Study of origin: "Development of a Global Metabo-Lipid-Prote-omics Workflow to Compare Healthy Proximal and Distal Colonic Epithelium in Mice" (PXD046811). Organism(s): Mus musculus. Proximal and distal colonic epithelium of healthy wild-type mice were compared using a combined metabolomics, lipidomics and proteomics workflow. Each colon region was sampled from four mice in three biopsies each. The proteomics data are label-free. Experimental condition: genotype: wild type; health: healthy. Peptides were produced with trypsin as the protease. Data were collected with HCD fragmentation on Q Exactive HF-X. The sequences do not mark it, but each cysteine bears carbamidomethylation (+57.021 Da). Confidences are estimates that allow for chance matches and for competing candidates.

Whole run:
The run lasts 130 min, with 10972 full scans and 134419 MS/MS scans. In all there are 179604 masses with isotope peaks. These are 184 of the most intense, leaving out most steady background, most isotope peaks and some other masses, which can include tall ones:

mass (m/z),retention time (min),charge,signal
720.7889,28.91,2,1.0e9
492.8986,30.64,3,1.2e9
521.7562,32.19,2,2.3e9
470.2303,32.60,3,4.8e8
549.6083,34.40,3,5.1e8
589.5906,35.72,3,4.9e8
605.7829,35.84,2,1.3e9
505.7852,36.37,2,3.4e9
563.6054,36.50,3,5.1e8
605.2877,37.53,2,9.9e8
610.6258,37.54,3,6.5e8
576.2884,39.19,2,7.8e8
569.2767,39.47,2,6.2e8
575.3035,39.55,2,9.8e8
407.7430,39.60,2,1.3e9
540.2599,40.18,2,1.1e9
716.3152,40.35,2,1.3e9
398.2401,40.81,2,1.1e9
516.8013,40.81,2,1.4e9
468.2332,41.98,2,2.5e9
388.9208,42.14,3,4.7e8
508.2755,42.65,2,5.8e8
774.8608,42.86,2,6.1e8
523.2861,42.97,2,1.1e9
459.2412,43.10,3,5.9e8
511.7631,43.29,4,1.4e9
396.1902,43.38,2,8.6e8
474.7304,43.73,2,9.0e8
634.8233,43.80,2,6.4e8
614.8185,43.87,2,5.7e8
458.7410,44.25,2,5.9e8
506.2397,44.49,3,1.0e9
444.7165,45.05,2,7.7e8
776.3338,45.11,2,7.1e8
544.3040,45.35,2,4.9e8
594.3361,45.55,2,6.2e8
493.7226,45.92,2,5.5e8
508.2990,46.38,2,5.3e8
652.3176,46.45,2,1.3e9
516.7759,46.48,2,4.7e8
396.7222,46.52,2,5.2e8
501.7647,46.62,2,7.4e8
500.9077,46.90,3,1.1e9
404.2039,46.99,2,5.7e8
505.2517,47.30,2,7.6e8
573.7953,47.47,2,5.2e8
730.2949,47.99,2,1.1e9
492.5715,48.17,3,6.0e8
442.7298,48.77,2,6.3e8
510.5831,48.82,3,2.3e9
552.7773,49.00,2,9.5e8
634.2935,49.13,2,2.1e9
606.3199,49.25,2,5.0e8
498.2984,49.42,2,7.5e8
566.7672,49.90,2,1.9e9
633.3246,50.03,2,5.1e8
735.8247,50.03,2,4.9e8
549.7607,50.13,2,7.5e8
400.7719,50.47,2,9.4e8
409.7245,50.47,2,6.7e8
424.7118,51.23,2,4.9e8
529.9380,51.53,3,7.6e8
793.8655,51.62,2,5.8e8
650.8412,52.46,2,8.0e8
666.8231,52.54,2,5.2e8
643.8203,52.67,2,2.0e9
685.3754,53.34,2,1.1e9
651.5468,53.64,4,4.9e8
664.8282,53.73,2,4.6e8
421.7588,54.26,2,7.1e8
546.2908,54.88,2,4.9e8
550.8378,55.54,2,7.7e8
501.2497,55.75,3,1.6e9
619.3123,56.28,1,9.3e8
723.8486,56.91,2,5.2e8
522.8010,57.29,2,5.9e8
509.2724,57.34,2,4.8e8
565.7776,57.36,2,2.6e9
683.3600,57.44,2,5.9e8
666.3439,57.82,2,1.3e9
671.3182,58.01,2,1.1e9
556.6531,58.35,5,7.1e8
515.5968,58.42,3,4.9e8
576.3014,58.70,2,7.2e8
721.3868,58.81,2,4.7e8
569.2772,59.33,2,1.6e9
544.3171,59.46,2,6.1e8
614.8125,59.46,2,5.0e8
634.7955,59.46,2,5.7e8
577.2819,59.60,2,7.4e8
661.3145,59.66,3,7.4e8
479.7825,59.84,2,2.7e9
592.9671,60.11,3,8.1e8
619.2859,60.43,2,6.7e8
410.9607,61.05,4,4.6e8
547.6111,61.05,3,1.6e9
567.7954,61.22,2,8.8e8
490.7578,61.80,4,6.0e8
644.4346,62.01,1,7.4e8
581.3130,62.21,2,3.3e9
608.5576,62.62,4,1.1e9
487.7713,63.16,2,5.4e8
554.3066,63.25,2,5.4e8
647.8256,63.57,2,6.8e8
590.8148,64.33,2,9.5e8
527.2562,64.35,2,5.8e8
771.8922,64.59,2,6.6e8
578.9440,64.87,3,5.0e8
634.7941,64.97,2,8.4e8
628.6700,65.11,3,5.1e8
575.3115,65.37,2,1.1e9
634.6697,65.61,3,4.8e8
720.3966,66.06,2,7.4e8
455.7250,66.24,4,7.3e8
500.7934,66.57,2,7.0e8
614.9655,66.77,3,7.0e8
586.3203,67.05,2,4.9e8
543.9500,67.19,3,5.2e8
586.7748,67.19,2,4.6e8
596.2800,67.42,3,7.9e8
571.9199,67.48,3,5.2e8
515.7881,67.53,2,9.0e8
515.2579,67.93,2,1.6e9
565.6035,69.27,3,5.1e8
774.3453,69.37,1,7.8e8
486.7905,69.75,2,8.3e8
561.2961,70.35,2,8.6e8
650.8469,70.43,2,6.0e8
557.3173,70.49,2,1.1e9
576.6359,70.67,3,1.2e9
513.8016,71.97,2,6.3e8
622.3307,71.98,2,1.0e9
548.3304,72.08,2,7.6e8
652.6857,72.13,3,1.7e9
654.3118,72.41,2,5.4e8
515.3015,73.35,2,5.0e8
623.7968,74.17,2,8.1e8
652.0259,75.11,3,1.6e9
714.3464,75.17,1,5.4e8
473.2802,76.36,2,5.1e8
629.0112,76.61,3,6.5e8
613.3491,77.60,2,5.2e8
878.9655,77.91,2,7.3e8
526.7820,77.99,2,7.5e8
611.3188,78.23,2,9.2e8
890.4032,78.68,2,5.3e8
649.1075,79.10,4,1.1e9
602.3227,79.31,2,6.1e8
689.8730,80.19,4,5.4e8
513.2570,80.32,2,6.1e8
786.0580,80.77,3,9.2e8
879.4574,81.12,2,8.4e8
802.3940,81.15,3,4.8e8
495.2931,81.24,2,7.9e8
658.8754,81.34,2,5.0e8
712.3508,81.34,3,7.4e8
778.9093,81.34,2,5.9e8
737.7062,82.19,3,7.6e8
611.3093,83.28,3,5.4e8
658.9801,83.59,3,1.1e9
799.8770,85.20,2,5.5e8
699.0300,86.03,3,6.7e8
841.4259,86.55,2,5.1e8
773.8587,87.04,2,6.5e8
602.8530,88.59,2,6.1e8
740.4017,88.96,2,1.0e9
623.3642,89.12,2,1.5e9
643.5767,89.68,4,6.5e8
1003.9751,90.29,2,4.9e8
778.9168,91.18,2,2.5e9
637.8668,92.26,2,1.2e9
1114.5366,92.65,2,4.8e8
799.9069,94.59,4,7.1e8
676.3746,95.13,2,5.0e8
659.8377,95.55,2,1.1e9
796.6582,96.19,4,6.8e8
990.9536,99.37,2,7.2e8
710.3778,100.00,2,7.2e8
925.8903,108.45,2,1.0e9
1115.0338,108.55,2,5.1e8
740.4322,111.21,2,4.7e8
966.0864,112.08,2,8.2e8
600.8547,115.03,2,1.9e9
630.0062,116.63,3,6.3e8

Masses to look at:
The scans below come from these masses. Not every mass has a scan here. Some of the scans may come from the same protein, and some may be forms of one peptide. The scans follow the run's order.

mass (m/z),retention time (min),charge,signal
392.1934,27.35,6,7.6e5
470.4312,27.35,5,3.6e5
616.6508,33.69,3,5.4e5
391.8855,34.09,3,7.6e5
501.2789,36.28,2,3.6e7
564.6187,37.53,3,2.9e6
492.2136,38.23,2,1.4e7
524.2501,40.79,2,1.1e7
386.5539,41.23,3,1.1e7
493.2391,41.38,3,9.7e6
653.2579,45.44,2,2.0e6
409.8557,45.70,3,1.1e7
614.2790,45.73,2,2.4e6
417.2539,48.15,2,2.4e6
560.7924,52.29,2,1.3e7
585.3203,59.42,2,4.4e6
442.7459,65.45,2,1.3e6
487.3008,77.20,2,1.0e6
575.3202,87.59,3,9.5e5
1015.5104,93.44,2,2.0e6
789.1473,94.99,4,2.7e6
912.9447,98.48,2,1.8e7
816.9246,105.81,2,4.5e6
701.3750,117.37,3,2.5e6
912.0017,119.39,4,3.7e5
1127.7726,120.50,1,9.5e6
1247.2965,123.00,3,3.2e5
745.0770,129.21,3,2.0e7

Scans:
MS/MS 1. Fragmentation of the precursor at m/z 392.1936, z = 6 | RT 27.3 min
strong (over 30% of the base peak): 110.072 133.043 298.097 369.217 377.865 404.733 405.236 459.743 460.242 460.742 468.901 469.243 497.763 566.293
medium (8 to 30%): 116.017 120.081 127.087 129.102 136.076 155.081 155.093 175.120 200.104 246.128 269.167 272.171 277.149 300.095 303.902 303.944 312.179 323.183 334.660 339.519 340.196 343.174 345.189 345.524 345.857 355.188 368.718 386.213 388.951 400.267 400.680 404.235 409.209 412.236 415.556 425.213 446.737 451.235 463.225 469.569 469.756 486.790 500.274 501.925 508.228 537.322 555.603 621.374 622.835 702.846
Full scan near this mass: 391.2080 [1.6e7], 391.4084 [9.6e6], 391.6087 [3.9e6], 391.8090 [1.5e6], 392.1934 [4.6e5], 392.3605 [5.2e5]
Peak annotations: immonium H at 110.072 | immonium F at 120.081 | immonium C(cam) at 133.043 | y1 at 175.120 | b3 at 323.183 | b6-NH3^2 at 334.660 | b6^2 at 343.174 | y9^3 at 377.865 | y10^3 at 415.556 | b4 at 451.235 | y7-H2O^2 at 460.242 | y7-NH3^2 at 460.742 | y11^3 at 468.901 | y7^2 at 469.243 | y8^2 at 497.763 | y12^3 at 501.925 | y9^2 at 566.293 | y10^2 at 622.835 | y11^2 at 702.846
Match: KGHQFSCVCLHGDRKPHER (high)
Source protein: ATP-dependent RNA helicase DDX1 (Ddx1, Q91VR5)

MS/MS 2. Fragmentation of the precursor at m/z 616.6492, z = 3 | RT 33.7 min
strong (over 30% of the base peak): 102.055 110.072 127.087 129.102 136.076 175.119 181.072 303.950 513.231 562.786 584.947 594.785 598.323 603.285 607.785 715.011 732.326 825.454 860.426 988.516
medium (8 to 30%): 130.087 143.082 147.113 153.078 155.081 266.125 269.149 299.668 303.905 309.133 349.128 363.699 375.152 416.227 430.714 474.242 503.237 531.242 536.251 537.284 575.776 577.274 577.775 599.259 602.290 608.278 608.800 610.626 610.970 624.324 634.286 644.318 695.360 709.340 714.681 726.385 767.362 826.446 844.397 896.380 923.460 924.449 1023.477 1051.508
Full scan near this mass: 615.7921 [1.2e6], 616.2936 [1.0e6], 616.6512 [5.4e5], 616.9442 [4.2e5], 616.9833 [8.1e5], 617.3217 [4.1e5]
Peak annotations: immonium E at 102.055 | b2-NH3^2 at 127.087 | immonium Y at 136.076 | y1 at 175.119 | b5^2 at 299.668 | b6^2 at 363.699 | y7^2 at 430.714 | y4 at 474.242 | y8-H2O^2 at 503.237 | b5 at 598.323 | y5 at 603.285 | precursor-NH3^3 at 610.970 | b6 at 726.385 | y6 at 732.326 | b7 at 825.454 | y7 at 860.426 | b8 at 988.516 | y8 at 1023.477
Match: RLQEAQVYKEEGNQR (high)
Source protein: Tetratricopeptide repeat protein 9C (Ttc9c, Q810A3)

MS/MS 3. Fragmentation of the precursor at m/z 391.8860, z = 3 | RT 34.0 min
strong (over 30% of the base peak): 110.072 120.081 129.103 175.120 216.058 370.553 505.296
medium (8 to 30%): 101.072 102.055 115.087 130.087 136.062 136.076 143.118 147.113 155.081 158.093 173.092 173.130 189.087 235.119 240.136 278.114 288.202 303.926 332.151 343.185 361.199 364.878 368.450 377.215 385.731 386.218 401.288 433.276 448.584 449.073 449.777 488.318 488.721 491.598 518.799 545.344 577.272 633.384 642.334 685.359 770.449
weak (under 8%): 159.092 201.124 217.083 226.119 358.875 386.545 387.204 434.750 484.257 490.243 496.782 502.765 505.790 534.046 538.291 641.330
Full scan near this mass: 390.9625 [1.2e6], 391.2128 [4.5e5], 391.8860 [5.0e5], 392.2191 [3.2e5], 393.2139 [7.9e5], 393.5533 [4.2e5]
Peak annotations: immonium Q at 101.072 | y1-NH3 at 158.093 | y1 at 175.120 | y2 at 288.202 | precursor-CH4SO^3 at 370.553 | y7-NH3^2 at 377.215 | y7^2 at 385.731 | y3 at 401.288 | y8^2 at 449.777 | y4 at 488.318 | y9-NH3^2 at 505.296 | y5 at 545.344 | y7 at 770.449
Match: M(+15.99)QKPQGSLLR (high)
Source protein: Alpha-N-acetylgalactosaminide alpha-2,6-sialyltransferase 6 (St6galnac6, Q9JM95)

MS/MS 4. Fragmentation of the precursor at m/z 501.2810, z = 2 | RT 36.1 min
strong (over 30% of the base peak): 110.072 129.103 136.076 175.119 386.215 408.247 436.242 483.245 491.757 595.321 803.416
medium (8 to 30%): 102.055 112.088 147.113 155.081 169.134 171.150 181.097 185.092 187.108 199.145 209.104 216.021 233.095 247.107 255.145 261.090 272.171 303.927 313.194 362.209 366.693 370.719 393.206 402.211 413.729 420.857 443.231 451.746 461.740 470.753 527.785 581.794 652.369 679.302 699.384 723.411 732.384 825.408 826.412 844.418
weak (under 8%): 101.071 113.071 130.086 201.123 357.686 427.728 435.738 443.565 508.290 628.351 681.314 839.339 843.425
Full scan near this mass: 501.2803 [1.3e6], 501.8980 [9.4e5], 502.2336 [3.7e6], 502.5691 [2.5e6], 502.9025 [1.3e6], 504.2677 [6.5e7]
Peak annotations: immonium H at 110.072 | immonium R-NH3 at 112.088 | a2 at 171.150 | y1 at 175.119 | b2 at 199.145 | y6-H2O^2 at 357.686 | y6^2 at 366.693 | y7-H2O^2 at 393.206 | y7^2 at 402.211 | y8-NH3^2 at 443.231 | y8^2 at 451.746 | y4 at 508.290 | y5 at 595.321 | y6 at 732.384 | y7 at 803.416
Match: VVAHSSVFR (high)
Source protein: Alpha-N-acetylgalactosaminide alpha-2,6-sialyltransferase 6 (St6galnac6, Q9JM95)

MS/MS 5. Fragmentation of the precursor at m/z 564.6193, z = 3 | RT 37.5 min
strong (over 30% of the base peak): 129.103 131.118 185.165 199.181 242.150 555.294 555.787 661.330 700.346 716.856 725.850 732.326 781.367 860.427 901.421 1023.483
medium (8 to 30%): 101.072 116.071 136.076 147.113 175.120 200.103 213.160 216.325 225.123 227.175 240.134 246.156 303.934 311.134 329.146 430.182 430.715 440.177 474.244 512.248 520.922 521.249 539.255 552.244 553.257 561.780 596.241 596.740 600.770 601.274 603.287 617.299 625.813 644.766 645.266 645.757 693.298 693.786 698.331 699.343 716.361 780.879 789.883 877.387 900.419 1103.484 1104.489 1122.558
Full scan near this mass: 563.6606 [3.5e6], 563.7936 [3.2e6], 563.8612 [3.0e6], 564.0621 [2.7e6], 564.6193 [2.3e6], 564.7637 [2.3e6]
Relative to scan 2, the neutral mass is about 156.09 Da lighter. Recurring here: that scan's y1, y4, y5, y6, y7, y7^2 and y8.
Peak annotations: immonium Q at 101.072 | immonium Y at 136.076 | y1 at 175.120 | int. AQ at 200.103 | b2-NH3 at 225.123 | b2 at 242.150 | int. QEA-H2O at 311.134 | int. QEA at 329.146 | y7^2 at 430.715 | y4 at 474.244 | y8^2 at 512.248 | b5-NH3 at 553.257 | y9^2 at 561.780 | y5 at 603.287 | y10-NH3^2 at 617.299 | y10^2 at 625.813 | y11^2 at 661.330 | y12-H2O^2 at 716.856 | y12^2 at 725.850 | y6 at 732.326 | y13-H2O^2 at 780.879 | y13-NH3^2 at 781.367 | y13^2 at 789.883 | y7 at 860.427 | y8 at 1023.483 | y9 at 1122.558
Match: LQEAQVYKEEGNQR (high)
Source protein: Tetratricopeptide repeat protein 9C (Ttc9c, Q810A3)

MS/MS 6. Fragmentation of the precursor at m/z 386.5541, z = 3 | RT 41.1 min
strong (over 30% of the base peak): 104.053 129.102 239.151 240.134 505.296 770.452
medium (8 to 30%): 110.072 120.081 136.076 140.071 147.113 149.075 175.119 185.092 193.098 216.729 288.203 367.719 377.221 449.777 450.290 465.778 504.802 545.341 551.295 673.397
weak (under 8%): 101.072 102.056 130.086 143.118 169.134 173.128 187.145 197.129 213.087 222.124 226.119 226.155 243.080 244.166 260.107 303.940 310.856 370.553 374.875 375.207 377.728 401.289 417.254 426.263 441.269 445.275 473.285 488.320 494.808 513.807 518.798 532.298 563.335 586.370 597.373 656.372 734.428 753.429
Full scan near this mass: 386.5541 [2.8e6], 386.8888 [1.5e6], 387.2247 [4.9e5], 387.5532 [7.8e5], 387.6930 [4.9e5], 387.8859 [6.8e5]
Compared with scan 3, this peptide measures about 16.00 Da lighter. Recurring here: that scan's y1, y2, y3, y4, y5, y7 and y8^2.
Peak annotations: immonium Q at 101.072 | immonium M at 104.053 | y1 at 175.119 | int. PQ at 226.119 | int. KP at 226.155 | b2-NH3 at 243.080 | b2 at 260.107 | y2 at 288.203 | y7-NH3^2 at 377.221 | y3 at 401.289 | y8-NH3^2 at 441.269 | y8^2 at 449.777 | y4 at 488.320 | y9-H2O^2 at 504.802 | y9-NH3^2 at 505.296 | y9^2 at 513.807 | y5 at 545.341 | y6-NH3 at 656.372 | y6 at 673.397 | y7-NH3 at 753.429 | y7 at 770.452
Match: MQKPQGSLLR (high)
Source protein: Alpha-N-acetylgalactosaminide alpha-2,6-sialyltransferase 6 (St6galnac6, Q9JM95)

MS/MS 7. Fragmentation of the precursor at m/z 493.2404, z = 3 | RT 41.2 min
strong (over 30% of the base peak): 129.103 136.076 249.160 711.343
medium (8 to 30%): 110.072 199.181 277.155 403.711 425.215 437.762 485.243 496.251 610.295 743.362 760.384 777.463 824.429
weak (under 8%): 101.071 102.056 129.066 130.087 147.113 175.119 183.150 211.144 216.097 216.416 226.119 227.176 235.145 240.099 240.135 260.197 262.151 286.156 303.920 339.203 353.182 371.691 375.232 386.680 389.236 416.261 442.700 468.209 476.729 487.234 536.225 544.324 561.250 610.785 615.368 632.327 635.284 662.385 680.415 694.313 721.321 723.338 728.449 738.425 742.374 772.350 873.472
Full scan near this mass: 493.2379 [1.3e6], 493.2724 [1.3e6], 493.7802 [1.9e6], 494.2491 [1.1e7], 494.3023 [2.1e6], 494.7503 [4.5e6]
Peak annotations: a1 at 102.056 | immonium H at 110.072 | immonium Y at 136.076 | y1 at 175.119 | b2-H2O at 240.135 | b3-H2O at 339.203 | y6^2 at 386.680 | y7^2 at 468.209 | precursor-H2O^3 at 487.234 | y4 at 536.225 | y8^2 at 561.250 | y9^2 at 610.785 | y5 at 635.284 | y6 at 772.350
Match: EKVWYHVCSNR (high)
Source protein: ATP-dependent RNA helicase DDX1 (Ddx1, Q91VR5)

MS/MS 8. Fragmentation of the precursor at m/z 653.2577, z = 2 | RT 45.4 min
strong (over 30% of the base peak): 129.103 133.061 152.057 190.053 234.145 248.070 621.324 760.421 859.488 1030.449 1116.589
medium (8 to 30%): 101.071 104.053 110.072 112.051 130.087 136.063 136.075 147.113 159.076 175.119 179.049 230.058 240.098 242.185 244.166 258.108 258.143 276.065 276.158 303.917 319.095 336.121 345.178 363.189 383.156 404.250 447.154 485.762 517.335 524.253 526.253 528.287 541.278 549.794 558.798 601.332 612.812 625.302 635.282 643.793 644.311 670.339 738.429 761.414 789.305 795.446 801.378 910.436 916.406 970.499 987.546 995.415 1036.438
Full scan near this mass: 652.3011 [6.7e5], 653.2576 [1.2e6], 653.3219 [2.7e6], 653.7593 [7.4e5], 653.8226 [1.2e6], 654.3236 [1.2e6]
Peak annotations: immonium Q at 101.071 | y1-H2O at 129.103 | y1-NH3 at 130.087 | immonium Y at 136.075 | y1 at 147.113 | y2 at 234.145 | a2 at 248.070 | b2 at 276.065 | y3-H2O at 345.178 | y3 at 363.189 | y4 at 526.253 | y6 at 801.378 | y7 at 916.406 | y8 at 1030.449
Match: N(+0.98)CNDFQYESK (high)
Source protein: 14-3-3 protein eta (Ywhah, P68510)

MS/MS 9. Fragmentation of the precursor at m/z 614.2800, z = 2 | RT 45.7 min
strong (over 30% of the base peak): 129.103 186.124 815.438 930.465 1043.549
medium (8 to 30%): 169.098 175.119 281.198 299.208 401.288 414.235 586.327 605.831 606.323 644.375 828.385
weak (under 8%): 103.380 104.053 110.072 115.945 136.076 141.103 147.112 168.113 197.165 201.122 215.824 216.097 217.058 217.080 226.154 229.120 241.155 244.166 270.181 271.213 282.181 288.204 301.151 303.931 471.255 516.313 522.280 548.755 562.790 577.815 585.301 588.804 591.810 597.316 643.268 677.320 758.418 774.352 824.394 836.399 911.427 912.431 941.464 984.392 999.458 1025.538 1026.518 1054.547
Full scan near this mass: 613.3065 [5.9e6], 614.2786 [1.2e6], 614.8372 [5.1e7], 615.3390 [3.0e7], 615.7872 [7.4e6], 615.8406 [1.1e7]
Peak annotations: immonium M at 104.053 | immonium H at 110.072 | y1-H2O at 129.103 | immonium Y at 136.076 | y1 at 147.112 | y2-H2O at 226.154 | y2 at 244.166 | y8^2 at 548.755 | y6 at 836.399 | b7 at 984.392 | y7 at 999.458
Match: MPYHYYEPK (fairly high)
Source protein: Alpha-N-acetylgalactosaminide alpha-2,6-sialyltransferase 6 (St6galnac6, Q9JM95)
Probable second peptide in the scan: GKLDGNQDLIR/2 at m/z 614.84, with y1 at 175.119 | b2 at 186.124 | y2 at 288.204 | b3 at 299.208 | y3 at 401.288 | b4 at 414.235 | b5 at 471.255 | y4 at 516.313 | b6 at 585.301 | y5 at 644.375 | y6 at 758.418 | y7 at 815.438 | b8 at 828.385 | y8 at 930.465 | b9 at 941.464 | y9 at 1043.549 | b10 at 1054.547

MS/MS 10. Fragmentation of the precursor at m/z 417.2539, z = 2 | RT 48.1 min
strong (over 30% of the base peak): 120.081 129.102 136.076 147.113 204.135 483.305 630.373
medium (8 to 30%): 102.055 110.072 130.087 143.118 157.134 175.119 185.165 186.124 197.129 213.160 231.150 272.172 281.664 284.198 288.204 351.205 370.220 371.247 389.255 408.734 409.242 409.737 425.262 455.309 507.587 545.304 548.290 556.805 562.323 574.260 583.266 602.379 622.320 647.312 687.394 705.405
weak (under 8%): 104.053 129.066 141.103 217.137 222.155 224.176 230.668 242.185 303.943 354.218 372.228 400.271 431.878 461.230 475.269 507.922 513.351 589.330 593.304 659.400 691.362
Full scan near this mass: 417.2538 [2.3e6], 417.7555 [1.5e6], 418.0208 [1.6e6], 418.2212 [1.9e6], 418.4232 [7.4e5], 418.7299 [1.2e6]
Peak annotations: immonium F at 120.081 | y1-H2O at 129.102 | y1-NH3 at 130.087 | y1 at 147.113 | y2-H2O at 186.124 | y2 at 204.135 | y3 at 351.205 | b3 at 370.220 | a4 at 455.309 | b4 at 483.305 | a5 at 602.379 | b5 at 630.373 | a6 at 659.400 | b6 at 687.394
Match: RVNLFGK (fairly high)
Source protein: Dimethylaniline monooxygenase [N-oxide-forming] 2 (Fmo2, Q8K2I3)

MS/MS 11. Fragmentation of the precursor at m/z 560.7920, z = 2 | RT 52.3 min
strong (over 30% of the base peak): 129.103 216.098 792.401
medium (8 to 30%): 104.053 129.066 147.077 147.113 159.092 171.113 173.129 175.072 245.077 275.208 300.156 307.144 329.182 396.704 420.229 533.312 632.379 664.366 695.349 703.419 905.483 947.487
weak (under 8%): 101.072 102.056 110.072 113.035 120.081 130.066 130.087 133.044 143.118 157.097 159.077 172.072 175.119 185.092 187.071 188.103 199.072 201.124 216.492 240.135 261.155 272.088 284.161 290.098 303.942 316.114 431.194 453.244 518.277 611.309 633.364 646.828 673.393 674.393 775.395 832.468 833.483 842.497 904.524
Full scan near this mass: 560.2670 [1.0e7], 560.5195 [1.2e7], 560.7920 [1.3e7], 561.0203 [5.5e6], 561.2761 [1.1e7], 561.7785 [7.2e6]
Peak annotations: immonium F at 120.081 | y1 at 175.119 | a2 at 188.103 | b2-NH3 at 199.072 | b2 at 216.098 | b3 at 329.182 | y7^2 at 396.704 | y8^2 at 453.244 | y6 at 695.349 | y7 at 792.401 | y8 at 905.483
Match: TNLPSNTAFR (fairly high)
Source protein: Xanthine dehydrogenase/oxidase (Xdh, Q00519) (or a close relative)
Probable second peptide in the scan: SSDEAVILCK/2 at m/z 561.28, with y1 at 147.113 | b2 at 175.072 | b3 at 290.098 | y2 at 307.144 | y3 at 420.229 | y4 at 533.312 | y5 at 632.379 | y6 at 703.419 | y8 at 947.487

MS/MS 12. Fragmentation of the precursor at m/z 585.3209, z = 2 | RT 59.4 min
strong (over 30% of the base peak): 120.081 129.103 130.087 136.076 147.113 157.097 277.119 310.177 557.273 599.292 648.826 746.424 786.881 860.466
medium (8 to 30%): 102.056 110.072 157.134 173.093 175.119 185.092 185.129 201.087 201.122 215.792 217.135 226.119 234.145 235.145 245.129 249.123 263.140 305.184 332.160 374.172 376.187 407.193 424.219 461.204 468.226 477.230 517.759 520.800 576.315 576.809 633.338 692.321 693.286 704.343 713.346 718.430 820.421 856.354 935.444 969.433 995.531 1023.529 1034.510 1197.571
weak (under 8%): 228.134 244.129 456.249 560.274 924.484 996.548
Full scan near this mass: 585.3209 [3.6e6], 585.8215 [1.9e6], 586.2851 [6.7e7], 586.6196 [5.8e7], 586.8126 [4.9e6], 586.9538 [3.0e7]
Peak annotations: a1 at 102.056 | immonium F at 120.081 | y1-H2O at 129.103 | y1-NH3 at 130.087 | immonium Y at 136.076 | y1 at 147.113 | y2 at 310.177 | y3-NH3 at 407.193 | y3 at 424.219 | y8^2 at 520.800 | precursor-H2O^2 at 576.315 | precursor-NH3^2 at 576.809 | b5 at 633.338 | a6 at 718.430 | b6 at 746.424 | b7 at 860.466 | a8 at 995.531 | b8 at 1023.529
Match: ERFTVLNYK (high)
Source protein: Prostaglandin reductase 2 (Ptgr2, Q8VDQ1)
Probable second peptide in the scan: SPFEVYVDKSQGDASK/3 at m/z 586.29, with b2 at 185.092 | y2 at 234.145 | y3 at 305.184 | b3 at 332.160 | b4 at 461.204 | y5 at 477.230 | b5 at 560.274 | y7 at 692.321 | y8 at 820.421 | y9 at 935.444 | y10 at 1034.510

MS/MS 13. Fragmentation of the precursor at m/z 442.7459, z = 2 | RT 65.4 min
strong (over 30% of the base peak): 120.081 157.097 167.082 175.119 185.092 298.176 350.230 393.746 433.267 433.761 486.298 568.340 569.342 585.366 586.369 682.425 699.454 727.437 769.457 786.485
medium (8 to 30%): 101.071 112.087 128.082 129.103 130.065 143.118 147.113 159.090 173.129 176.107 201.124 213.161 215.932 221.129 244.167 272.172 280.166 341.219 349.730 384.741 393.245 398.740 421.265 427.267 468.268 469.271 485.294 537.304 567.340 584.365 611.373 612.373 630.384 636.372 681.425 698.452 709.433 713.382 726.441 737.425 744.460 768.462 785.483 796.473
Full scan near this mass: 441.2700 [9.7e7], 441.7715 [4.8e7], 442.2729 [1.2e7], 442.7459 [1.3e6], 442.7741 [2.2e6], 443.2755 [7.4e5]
Peak annotations: immonium F at 120.081 | y1-H2O at 129.103 | y1 at 147.113 | a2 at 221.129 | y4 at 537.304 | y5 at 636.372 | y6 at 737.425
Match: FTVLNYK (fairly high)
Source protein: Prostaglandin reductase 2 (Ptgr2, Q8VDQ1)

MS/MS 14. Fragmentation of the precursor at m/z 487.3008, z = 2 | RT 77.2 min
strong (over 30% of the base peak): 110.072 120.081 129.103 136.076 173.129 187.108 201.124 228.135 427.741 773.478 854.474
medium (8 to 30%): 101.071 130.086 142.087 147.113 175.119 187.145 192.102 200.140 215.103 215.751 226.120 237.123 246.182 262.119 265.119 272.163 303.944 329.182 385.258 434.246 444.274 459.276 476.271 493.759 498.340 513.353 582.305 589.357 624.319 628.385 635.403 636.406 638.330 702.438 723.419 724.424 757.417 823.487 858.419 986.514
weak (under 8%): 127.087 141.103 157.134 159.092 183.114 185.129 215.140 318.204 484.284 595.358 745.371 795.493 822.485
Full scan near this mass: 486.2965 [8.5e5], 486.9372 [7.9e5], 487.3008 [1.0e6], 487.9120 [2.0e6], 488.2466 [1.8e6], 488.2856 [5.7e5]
Peak annotations: y1-H2O at 129.103 | y1-NH3 at 130.086 | y1 at 147.113 | a2 at 173.129 | b2-H2O at 183.114 | b2 at 201.124 | b3 at 272.163 | y4 at 476.271 | y5 at 589.357 | y6 at 702.438 | y7 at 773.478
Match: SLALLTVEK (high)
Source protein: Ubiquitin carboxyl-terminal hydrolase 19 (Usp19, Q3UJD6)
Probable second peptide in the scan: LRDPLQVHLPLR/3 at m/z 486.30, with y1 at 175.119 | y3 at 385.258 | y4 at 498.340 | b5 at 595.358 | y5 at 635.403 | b6 at 723.419 | b7 at 822.485

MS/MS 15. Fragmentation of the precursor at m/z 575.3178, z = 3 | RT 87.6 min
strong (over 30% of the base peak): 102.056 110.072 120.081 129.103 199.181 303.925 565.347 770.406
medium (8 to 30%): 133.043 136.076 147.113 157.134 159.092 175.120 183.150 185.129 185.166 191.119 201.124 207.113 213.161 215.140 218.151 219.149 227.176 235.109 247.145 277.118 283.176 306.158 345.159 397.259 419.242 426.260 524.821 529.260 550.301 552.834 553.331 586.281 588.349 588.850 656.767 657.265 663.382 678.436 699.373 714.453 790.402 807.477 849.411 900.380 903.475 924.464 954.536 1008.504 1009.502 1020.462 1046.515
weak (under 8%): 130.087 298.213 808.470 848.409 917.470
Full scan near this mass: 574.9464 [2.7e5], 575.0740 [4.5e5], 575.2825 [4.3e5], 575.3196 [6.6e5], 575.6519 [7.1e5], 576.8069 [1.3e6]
Peak annotations: immonium E at 102.056 | immonium H at 110.072 | immonium F at 120.081 | y1-H2O at 129.103 | y1-NH3 at 130.087 | y1 at 147.113 | y5^2 at 283.176 | int. PAH at 306.158 | y3 at 397.259 | int. IPAH at 419.242 | b5 at 529.260 | y5 at 565.347 | b6 at 586.281 | y6 at 678.436 | b7 at 699.373 | b8 at 770.406 | y7 at 807.477 | b9 at 917.470 | y8 at 954.536 | b10 at 1046.515
Match: N(+0.98)GKDLGLAFEIPAHIK (high)
Source protein: ATP-dependent RNA helicase DDX1 (Ddx1, Q91VR5)

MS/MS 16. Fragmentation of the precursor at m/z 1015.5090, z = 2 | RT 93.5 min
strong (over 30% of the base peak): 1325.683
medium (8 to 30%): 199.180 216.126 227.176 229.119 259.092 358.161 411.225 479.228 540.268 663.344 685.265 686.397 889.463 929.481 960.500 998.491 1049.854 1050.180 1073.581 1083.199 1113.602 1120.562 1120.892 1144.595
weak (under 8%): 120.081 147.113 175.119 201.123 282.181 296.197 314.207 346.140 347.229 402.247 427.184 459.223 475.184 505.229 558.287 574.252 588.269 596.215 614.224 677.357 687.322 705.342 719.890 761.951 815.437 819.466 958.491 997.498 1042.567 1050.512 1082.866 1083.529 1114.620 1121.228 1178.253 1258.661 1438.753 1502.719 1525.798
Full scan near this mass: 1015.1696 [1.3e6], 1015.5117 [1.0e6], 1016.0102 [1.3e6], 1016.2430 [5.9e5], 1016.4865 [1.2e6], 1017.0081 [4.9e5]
Peak annotations: immonium F at 120.081 | y1 at 175.119 | a2 at 201.123 | b2 at 229.119 | int. EE at 259.092 | b3 at 358.161 | y3 at 402.247 | b4 at 505.229 | b5-H2O at 574.252 | y12^2 at 663.344 | y6 at 686.397 | b6 at 705.342 | y13^2 at 719.890 | y7 at 815.437 | y8 at 929.481 | y9 at 1042.567 | b10-H2O at 1083.529 | y10 at 1113.602 | y12 at 1325.683 | y13 at 1438.753 | y14 at 1525.798
Match: VEEFSLPDALNEGQVQVR (fairly high)
Source protein: Prostaglandin reductase 2 (Ptgr2, Q8VDQ1)

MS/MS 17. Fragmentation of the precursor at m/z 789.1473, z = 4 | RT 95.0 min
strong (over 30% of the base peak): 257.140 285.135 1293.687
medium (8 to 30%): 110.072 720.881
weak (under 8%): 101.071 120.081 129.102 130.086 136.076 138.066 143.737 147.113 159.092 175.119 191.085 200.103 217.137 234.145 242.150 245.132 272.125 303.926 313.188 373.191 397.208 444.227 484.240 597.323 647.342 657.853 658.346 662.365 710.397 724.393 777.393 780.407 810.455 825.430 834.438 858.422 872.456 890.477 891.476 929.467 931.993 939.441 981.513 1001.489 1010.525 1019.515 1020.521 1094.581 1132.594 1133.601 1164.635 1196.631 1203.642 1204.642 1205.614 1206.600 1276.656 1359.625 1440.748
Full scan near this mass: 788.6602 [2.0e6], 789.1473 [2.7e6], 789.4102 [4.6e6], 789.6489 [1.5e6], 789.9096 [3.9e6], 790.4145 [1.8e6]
Peak annotations: -
Match: unknown
Some peaks fit a peptide that may have been co-isolated: HFPSVNWLISYSK/2 at m/z 789.41, with y1 at 147.113 | y2 at 234.145 | b2 at 285.135 | y3 at 397.208 | y4 at 484.240 | y5 at 597.323 | y8 at 1010.525 | b9 at 1094.581 | y10 at 1196.631 | y11 at 1293.687 | y12 at 1440.748

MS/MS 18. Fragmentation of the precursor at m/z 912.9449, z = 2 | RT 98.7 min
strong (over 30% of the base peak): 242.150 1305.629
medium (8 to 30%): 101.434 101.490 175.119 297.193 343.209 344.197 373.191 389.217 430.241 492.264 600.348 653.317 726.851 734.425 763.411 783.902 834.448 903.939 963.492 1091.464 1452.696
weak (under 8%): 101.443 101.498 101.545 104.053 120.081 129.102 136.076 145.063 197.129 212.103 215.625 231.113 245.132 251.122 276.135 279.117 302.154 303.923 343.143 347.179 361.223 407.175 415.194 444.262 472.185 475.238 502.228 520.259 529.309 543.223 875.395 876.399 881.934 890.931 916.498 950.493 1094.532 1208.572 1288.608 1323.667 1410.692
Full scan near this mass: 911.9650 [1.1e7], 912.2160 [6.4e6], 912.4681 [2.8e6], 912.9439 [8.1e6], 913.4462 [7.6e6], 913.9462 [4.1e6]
Peak annotations: immonium M at 104.053 | immonium F at 120.081 | immonium Y at 136.076 | y1 at 175.119 | int. PN at 212.103 | b3 at 242.150 | int. LM at 245.132 | int. MF-CO at 251.122 | int. MF at 279.117 | int. GLM at 302.154 | int. PNM at 343.143 | y3 at 343.209 | b4 at 373.191 | y4 at 430.241 | int. PNME at 472.185 | a5 at 492.264 | b5 at 520.259 | y5 at 529.309 | int. PNMEA at 543.223 | y6 at 600.348 | y12^2 at 653.317 | y13^2 at 726.851 | y7 at 763.411 | y8 at 834.448 | precursor-H2O^2 at 903.939 | y9 at 963.492 | y10 at 1094.532 | y11 at 1208.572 | y12-NH3 at 1288.608 | y12 at 1305.629 | y13 at 1452.696
Match: AGLMFPNMEAYAVSPAR (high)
Source protein: Alpha-N-acetylgalactosaminide alpha-2,6-sialyltransferase 6 (St6galnac6, Q9JM95)

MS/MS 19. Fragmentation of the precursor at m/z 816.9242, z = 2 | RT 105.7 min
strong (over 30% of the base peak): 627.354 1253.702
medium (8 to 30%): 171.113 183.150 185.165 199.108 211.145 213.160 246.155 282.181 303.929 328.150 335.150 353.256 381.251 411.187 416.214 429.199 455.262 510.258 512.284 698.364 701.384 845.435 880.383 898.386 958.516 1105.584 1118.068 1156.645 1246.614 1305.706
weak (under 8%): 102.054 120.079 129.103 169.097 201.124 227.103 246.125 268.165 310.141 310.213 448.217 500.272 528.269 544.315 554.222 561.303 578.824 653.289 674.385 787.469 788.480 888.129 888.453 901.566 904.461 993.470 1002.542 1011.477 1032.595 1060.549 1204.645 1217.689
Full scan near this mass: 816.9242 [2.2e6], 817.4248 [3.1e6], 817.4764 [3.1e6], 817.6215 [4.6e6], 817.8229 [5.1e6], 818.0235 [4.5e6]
Peak annotations: immonium E at 102.054 | immonium F at 120.079 | y1-H2O at 129.103 | a2 at 171.113 | b2 at 199.108 | b3-H2O at 310.141 | b3 at 328.150 | b4-H2O at 411.187 | b4 at 429.199 | y4 at 455.262 | a5 at 500.272 | b5-H2O at 510.258 | y5 at 512.284 | b5 at 528.269 | y6 at 698.364 | y7 at 845.435 | y8 at 958.516 | y9 at 1105.584 | y10 at 1204.645 | y11 at 1305.706
Match: TPETVFIFWGPPNK (high)
Source protein: Alpha-N-acetylgalactosaminide alpha-2,6-sialyltransferase 6 (St6galnac6, Q9JM95)
Probable second peptide in the scan: DDPSGQMLLLLSDAR/2 at m/z 815.91, with y2 at 246.155 | y4 at 448.217 | y5 at 561.303 | y6 at 674.385 | y7 at 787.469

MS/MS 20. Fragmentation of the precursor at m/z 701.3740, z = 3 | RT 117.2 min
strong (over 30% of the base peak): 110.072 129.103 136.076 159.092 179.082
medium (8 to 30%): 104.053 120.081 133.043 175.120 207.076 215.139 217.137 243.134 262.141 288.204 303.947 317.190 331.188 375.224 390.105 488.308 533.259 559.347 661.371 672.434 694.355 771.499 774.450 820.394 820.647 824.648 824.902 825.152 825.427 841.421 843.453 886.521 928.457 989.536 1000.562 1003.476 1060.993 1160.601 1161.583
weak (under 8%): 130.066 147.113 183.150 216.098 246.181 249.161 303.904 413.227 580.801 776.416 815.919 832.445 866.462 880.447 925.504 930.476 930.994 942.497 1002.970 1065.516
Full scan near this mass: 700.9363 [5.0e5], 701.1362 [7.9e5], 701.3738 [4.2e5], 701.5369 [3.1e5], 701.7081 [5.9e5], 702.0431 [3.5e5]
Peak annotations: y1-H2O at 129.103 | immonium C(cam) at 133.043 | y1 at 147.113 | a2 at 215.139 | b2 at 243.134 | y2 at 262.141 | y3 at 375.224 | b7-H2O^2 at 413.227 | y4 at 488.308 | y5 at 559.347 | y10^2 at 580.801 | y6 at 672.434 | y7 at 771.499 | b7-H2O at 825.427 | b7 at 843.453 | y15^2 at 866.462 | y8 at 886.521 | b8-NH3 at 925.504 | y16^2 at 930.476 | b8 at 942.497 | y9 at 1000.562 | y10 at 1160.601
Match: IEKELETVCNDVLALLDK (high)
Source protein: 14-3-3 protein eta (Ywhah, P68510)

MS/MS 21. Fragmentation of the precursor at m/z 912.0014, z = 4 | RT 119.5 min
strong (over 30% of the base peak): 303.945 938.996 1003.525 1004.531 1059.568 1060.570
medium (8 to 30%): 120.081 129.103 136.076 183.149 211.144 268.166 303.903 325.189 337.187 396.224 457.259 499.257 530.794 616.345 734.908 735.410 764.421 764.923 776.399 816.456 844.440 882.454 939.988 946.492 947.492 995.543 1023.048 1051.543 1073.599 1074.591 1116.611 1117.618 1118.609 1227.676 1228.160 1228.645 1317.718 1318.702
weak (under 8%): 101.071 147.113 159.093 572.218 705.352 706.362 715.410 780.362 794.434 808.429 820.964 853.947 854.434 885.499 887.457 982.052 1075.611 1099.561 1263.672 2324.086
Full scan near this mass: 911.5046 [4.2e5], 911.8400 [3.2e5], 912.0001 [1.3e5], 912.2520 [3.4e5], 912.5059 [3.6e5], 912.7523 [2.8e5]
Peak annotations: immonium Q at 101.071 | immonium F at 120.081 | int. PL-CO at 183.149 | int. PL at 211.144 | int. PLG at 268.166 | int. QPLG at 396.224 | y8^2 at 457.259 | y9^2 at 530.794 | y5 at 616.345 | y6 at 715.410 | b7-H2O at 776.399 | y7 at 816.456 | b15^2 at 853.947 | b16^2 at 882.454 | b17^2 at 938.996 | b18^2 at 995.543 | b9 at 1051.543 | b19^2 at 1059.568 | y9 at 1060.570 | b23-NH3^2 at 1228.160 | y12 at 1317.718
Match: AMFPPHLEKPTLACIGLIQPLGSIFPTVELQAR (fairly high)
Source protein: Dimethylaniline monooxygenase [N-oxide-forming] 2 (Fmo2, Q8K2I3)

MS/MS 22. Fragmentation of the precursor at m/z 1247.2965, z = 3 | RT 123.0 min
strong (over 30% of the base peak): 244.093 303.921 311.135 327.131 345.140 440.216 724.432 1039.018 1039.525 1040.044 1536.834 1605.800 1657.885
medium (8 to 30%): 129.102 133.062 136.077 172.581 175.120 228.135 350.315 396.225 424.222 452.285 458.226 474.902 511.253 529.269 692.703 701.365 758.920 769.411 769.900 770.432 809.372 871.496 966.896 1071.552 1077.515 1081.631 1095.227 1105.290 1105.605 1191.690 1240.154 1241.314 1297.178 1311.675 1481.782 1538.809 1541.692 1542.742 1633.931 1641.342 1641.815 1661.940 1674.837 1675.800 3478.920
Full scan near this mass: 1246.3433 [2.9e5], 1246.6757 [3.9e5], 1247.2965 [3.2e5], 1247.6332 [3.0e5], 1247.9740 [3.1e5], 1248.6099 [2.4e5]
Peak annotations: y1 at 175.120 | b2 at 244.093 | b3-H2O at 327.131 | b3 at 345.140 | b4-H2O at 440.216 | b4 at 458.226 | b5-H2O at 511.253 | b5 at 529.269 | y6 at 724.432 | y7 at 871.496 | y9 at 1081.631 | precursor-H2O^3 at 1241.314 | y22^2 at 1297.178 | y13 at 1536.834 | b29^2 at 1605.800 | y29^2 at 1641.815
Match: DQTIAPSSSLFN(+0.98)PEDFKPLDPTQEPIFPPELLR (very low); else DQTIAPSSSLFNPEDFKPLDPTQ(+0.98)EPIFPPELLR (very low); else DQTIAPSSSLFNPEDFKPLDPTQEPIFPPELLR with an M+1 precursor (very low)
Source protein: Xanthine dehydrogenase/oxidase (Xdh, Q00519), if the peptide is right

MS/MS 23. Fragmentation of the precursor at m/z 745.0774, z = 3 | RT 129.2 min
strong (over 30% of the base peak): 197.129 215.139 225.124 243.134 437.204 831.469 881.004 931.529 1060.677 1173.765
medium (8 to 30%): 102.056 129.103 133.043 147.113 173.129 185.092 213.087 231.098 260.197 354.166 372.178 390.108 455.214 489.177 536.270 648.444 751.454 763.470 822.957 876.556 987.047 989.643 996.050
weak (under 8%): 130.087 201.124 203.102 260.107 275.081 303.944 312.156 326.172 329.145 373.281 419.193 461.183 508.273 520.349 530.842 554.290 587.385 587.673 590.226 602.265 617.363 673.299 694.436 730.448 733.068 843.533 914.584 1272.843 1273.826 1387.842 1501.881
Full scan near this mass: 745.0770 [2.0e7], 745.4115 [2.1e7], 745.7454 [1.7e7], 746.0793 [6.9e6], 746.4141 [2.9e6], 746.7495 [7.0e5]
Peak annotations: a1 at 102.056 | y1-H2O at 129.103 | y1-NH3 at 130.087 | immonium C(cam) at 133.043 | y1 at 147.113 | int. TV-CO at 173.129 | int. TV at 201.124 | int. ET-CO at 203.102 | int. ET-H2O at 213.087 | a2 at 215.139 | b2-H2O at 225.124 | int. ET at 231.098 | b2 at 243.134 | int. VC at 260.107 | y2 at 260.197 | int. CN at 275.081 | int. NDV at 329.145 | b3-H2O at 354.166 | b3 at 372.178 | y3 at 373.281 | int. CND at 390.108 | b4-H2O at 455.214 | int. VCND at 489.177 | y4 at 520.349 | y9^2 at 530.842 | y10^2 at 587.385 | y5 at 648.444 | y12^2 at 694.436 | y13^2 at 751.454 | y6 at 763.470 | y14-NH3^2 at 822.957 | y14^2 at 831.469 | y7 at 876.556 | y15^2 at 881.004 | y16^2 at 931.529 | y17-H2O^2 at 987.047 | y8 at 989.643 | y17^2 at 996.050 | y9 at 1060.677 | y10 at 1173.765
Match: ELETVCNDVLALLDKFLIK (high)
Source protein: 14-3-3 protein eta (Ywhah, P68510)

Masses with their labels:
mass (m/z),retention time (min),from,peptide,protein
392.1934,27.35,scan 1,KGHQFSCVCLHGDRKPHER,Ddx1
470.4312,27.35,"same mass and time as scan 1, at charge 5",KGHQFSCVCLHGDRKPHER,Ddx1
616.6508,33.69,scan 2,RLQEAQVYKEEGNQR,Ttc9c
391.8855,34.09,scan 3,M(+15.99)QKPQGSLLR,St6galnac6
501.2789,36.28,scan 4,VVAHSSVFR,St6galnac6
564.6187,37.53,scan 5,LQEAQVYKEEGNQR,Ttc9c
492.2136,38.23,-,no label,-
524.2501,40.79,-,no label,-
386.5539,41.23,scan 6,MQKPQGSLLR,St6galnac6
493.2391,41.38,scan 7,EKVWYHVCSNR,Ddx1
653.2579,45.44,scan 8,N(+0.98)CNDFQYESK,Ywhah
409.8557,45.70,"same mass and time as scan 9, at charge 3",MPYHYYEPK,St6galnac6
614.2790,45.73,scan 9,MPYHYYEPK,St6galnac6
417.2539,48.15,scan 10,RVNLFGK,Fmo2
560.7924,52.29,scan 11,TNLPSNTAFR,Xdh (or a close relative)
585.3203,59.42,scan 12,ERFTVLNYK,Ptgr2
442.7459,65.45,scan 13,FTVLNYK,Ptgr2
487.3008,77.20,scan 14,SLALLTVEK,Usp19
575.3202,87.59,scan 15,N(+0.98)GKDLGLAFEIPAHIK,Ddx1
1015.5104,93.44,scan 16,VEEFSLPDALNEGQVQVR,Ptgr2
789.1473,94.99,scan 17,no label,-
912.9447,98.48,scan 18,AGLMFPNMEAYAVSPAR,St6galnac6
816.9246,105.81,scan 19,TPETVFIFWGPPNK,St6galnac6
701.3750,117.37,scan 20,IEKELETVCNDVLALLDK,Ywhah
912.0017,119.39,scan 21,AMFPPHLEKPTLACIGLIQPLGSIFPTVELQAR,Fmo2
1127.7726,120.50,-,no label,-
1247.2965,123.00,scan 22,DQTIAPSSSLFN(+0.98)PEDFKPLDPTQEPIFPPELLR (only a guess),"Xdh, if the peptide is right"
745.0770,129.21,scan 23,ELETVCNDVLALLDKFLIK,Ywhah

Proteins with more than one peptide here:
- Scans 1, 7 and 15: 3 peptides of ATP-dependent RNA helicase DDX1 (Ddx1, Q91VR5). These scans cover residues 208-223, 536-554 and 624-634 of its 740 residues.
- Scans 2 and 5: 2 peptides of Tetratricopeptide repeat protein 9C (Ttc9c, Q810A3). These scans cover residues 4-18 of its 171 residues.
- Scans 3, 4, 6, 9, 18 and 19: 5 peptides of Alpha-N-acetylgalactosaminide alpha-2,6-sialyltransferase 6 (St6galnac6, Q9JM95). These scans cover residues 155-163, 175-198, 203-219 and 279-287 of its 333 residues.
- Scans 8, 20 and 23: 3 peptides of 14-3-3 protein eta (Ywhah, P68510). These scans cover residues 89-120 of its 246 residues.
- Scans 10 and 21: 2 peptides of Dimethylaniline monooxygenase [N-oxide-forming] 2 (Fmo2, Q8K2I3). These scans cover residues 355-387 and 416-422 of its 535 residues.
- Scans 12, 13 and 16: 3 peptides of Prostaglandin reductase 2 (Ptgr2, Q8VDQ1). These scans cover residues 25-42 and 285-293 of its 351 residues.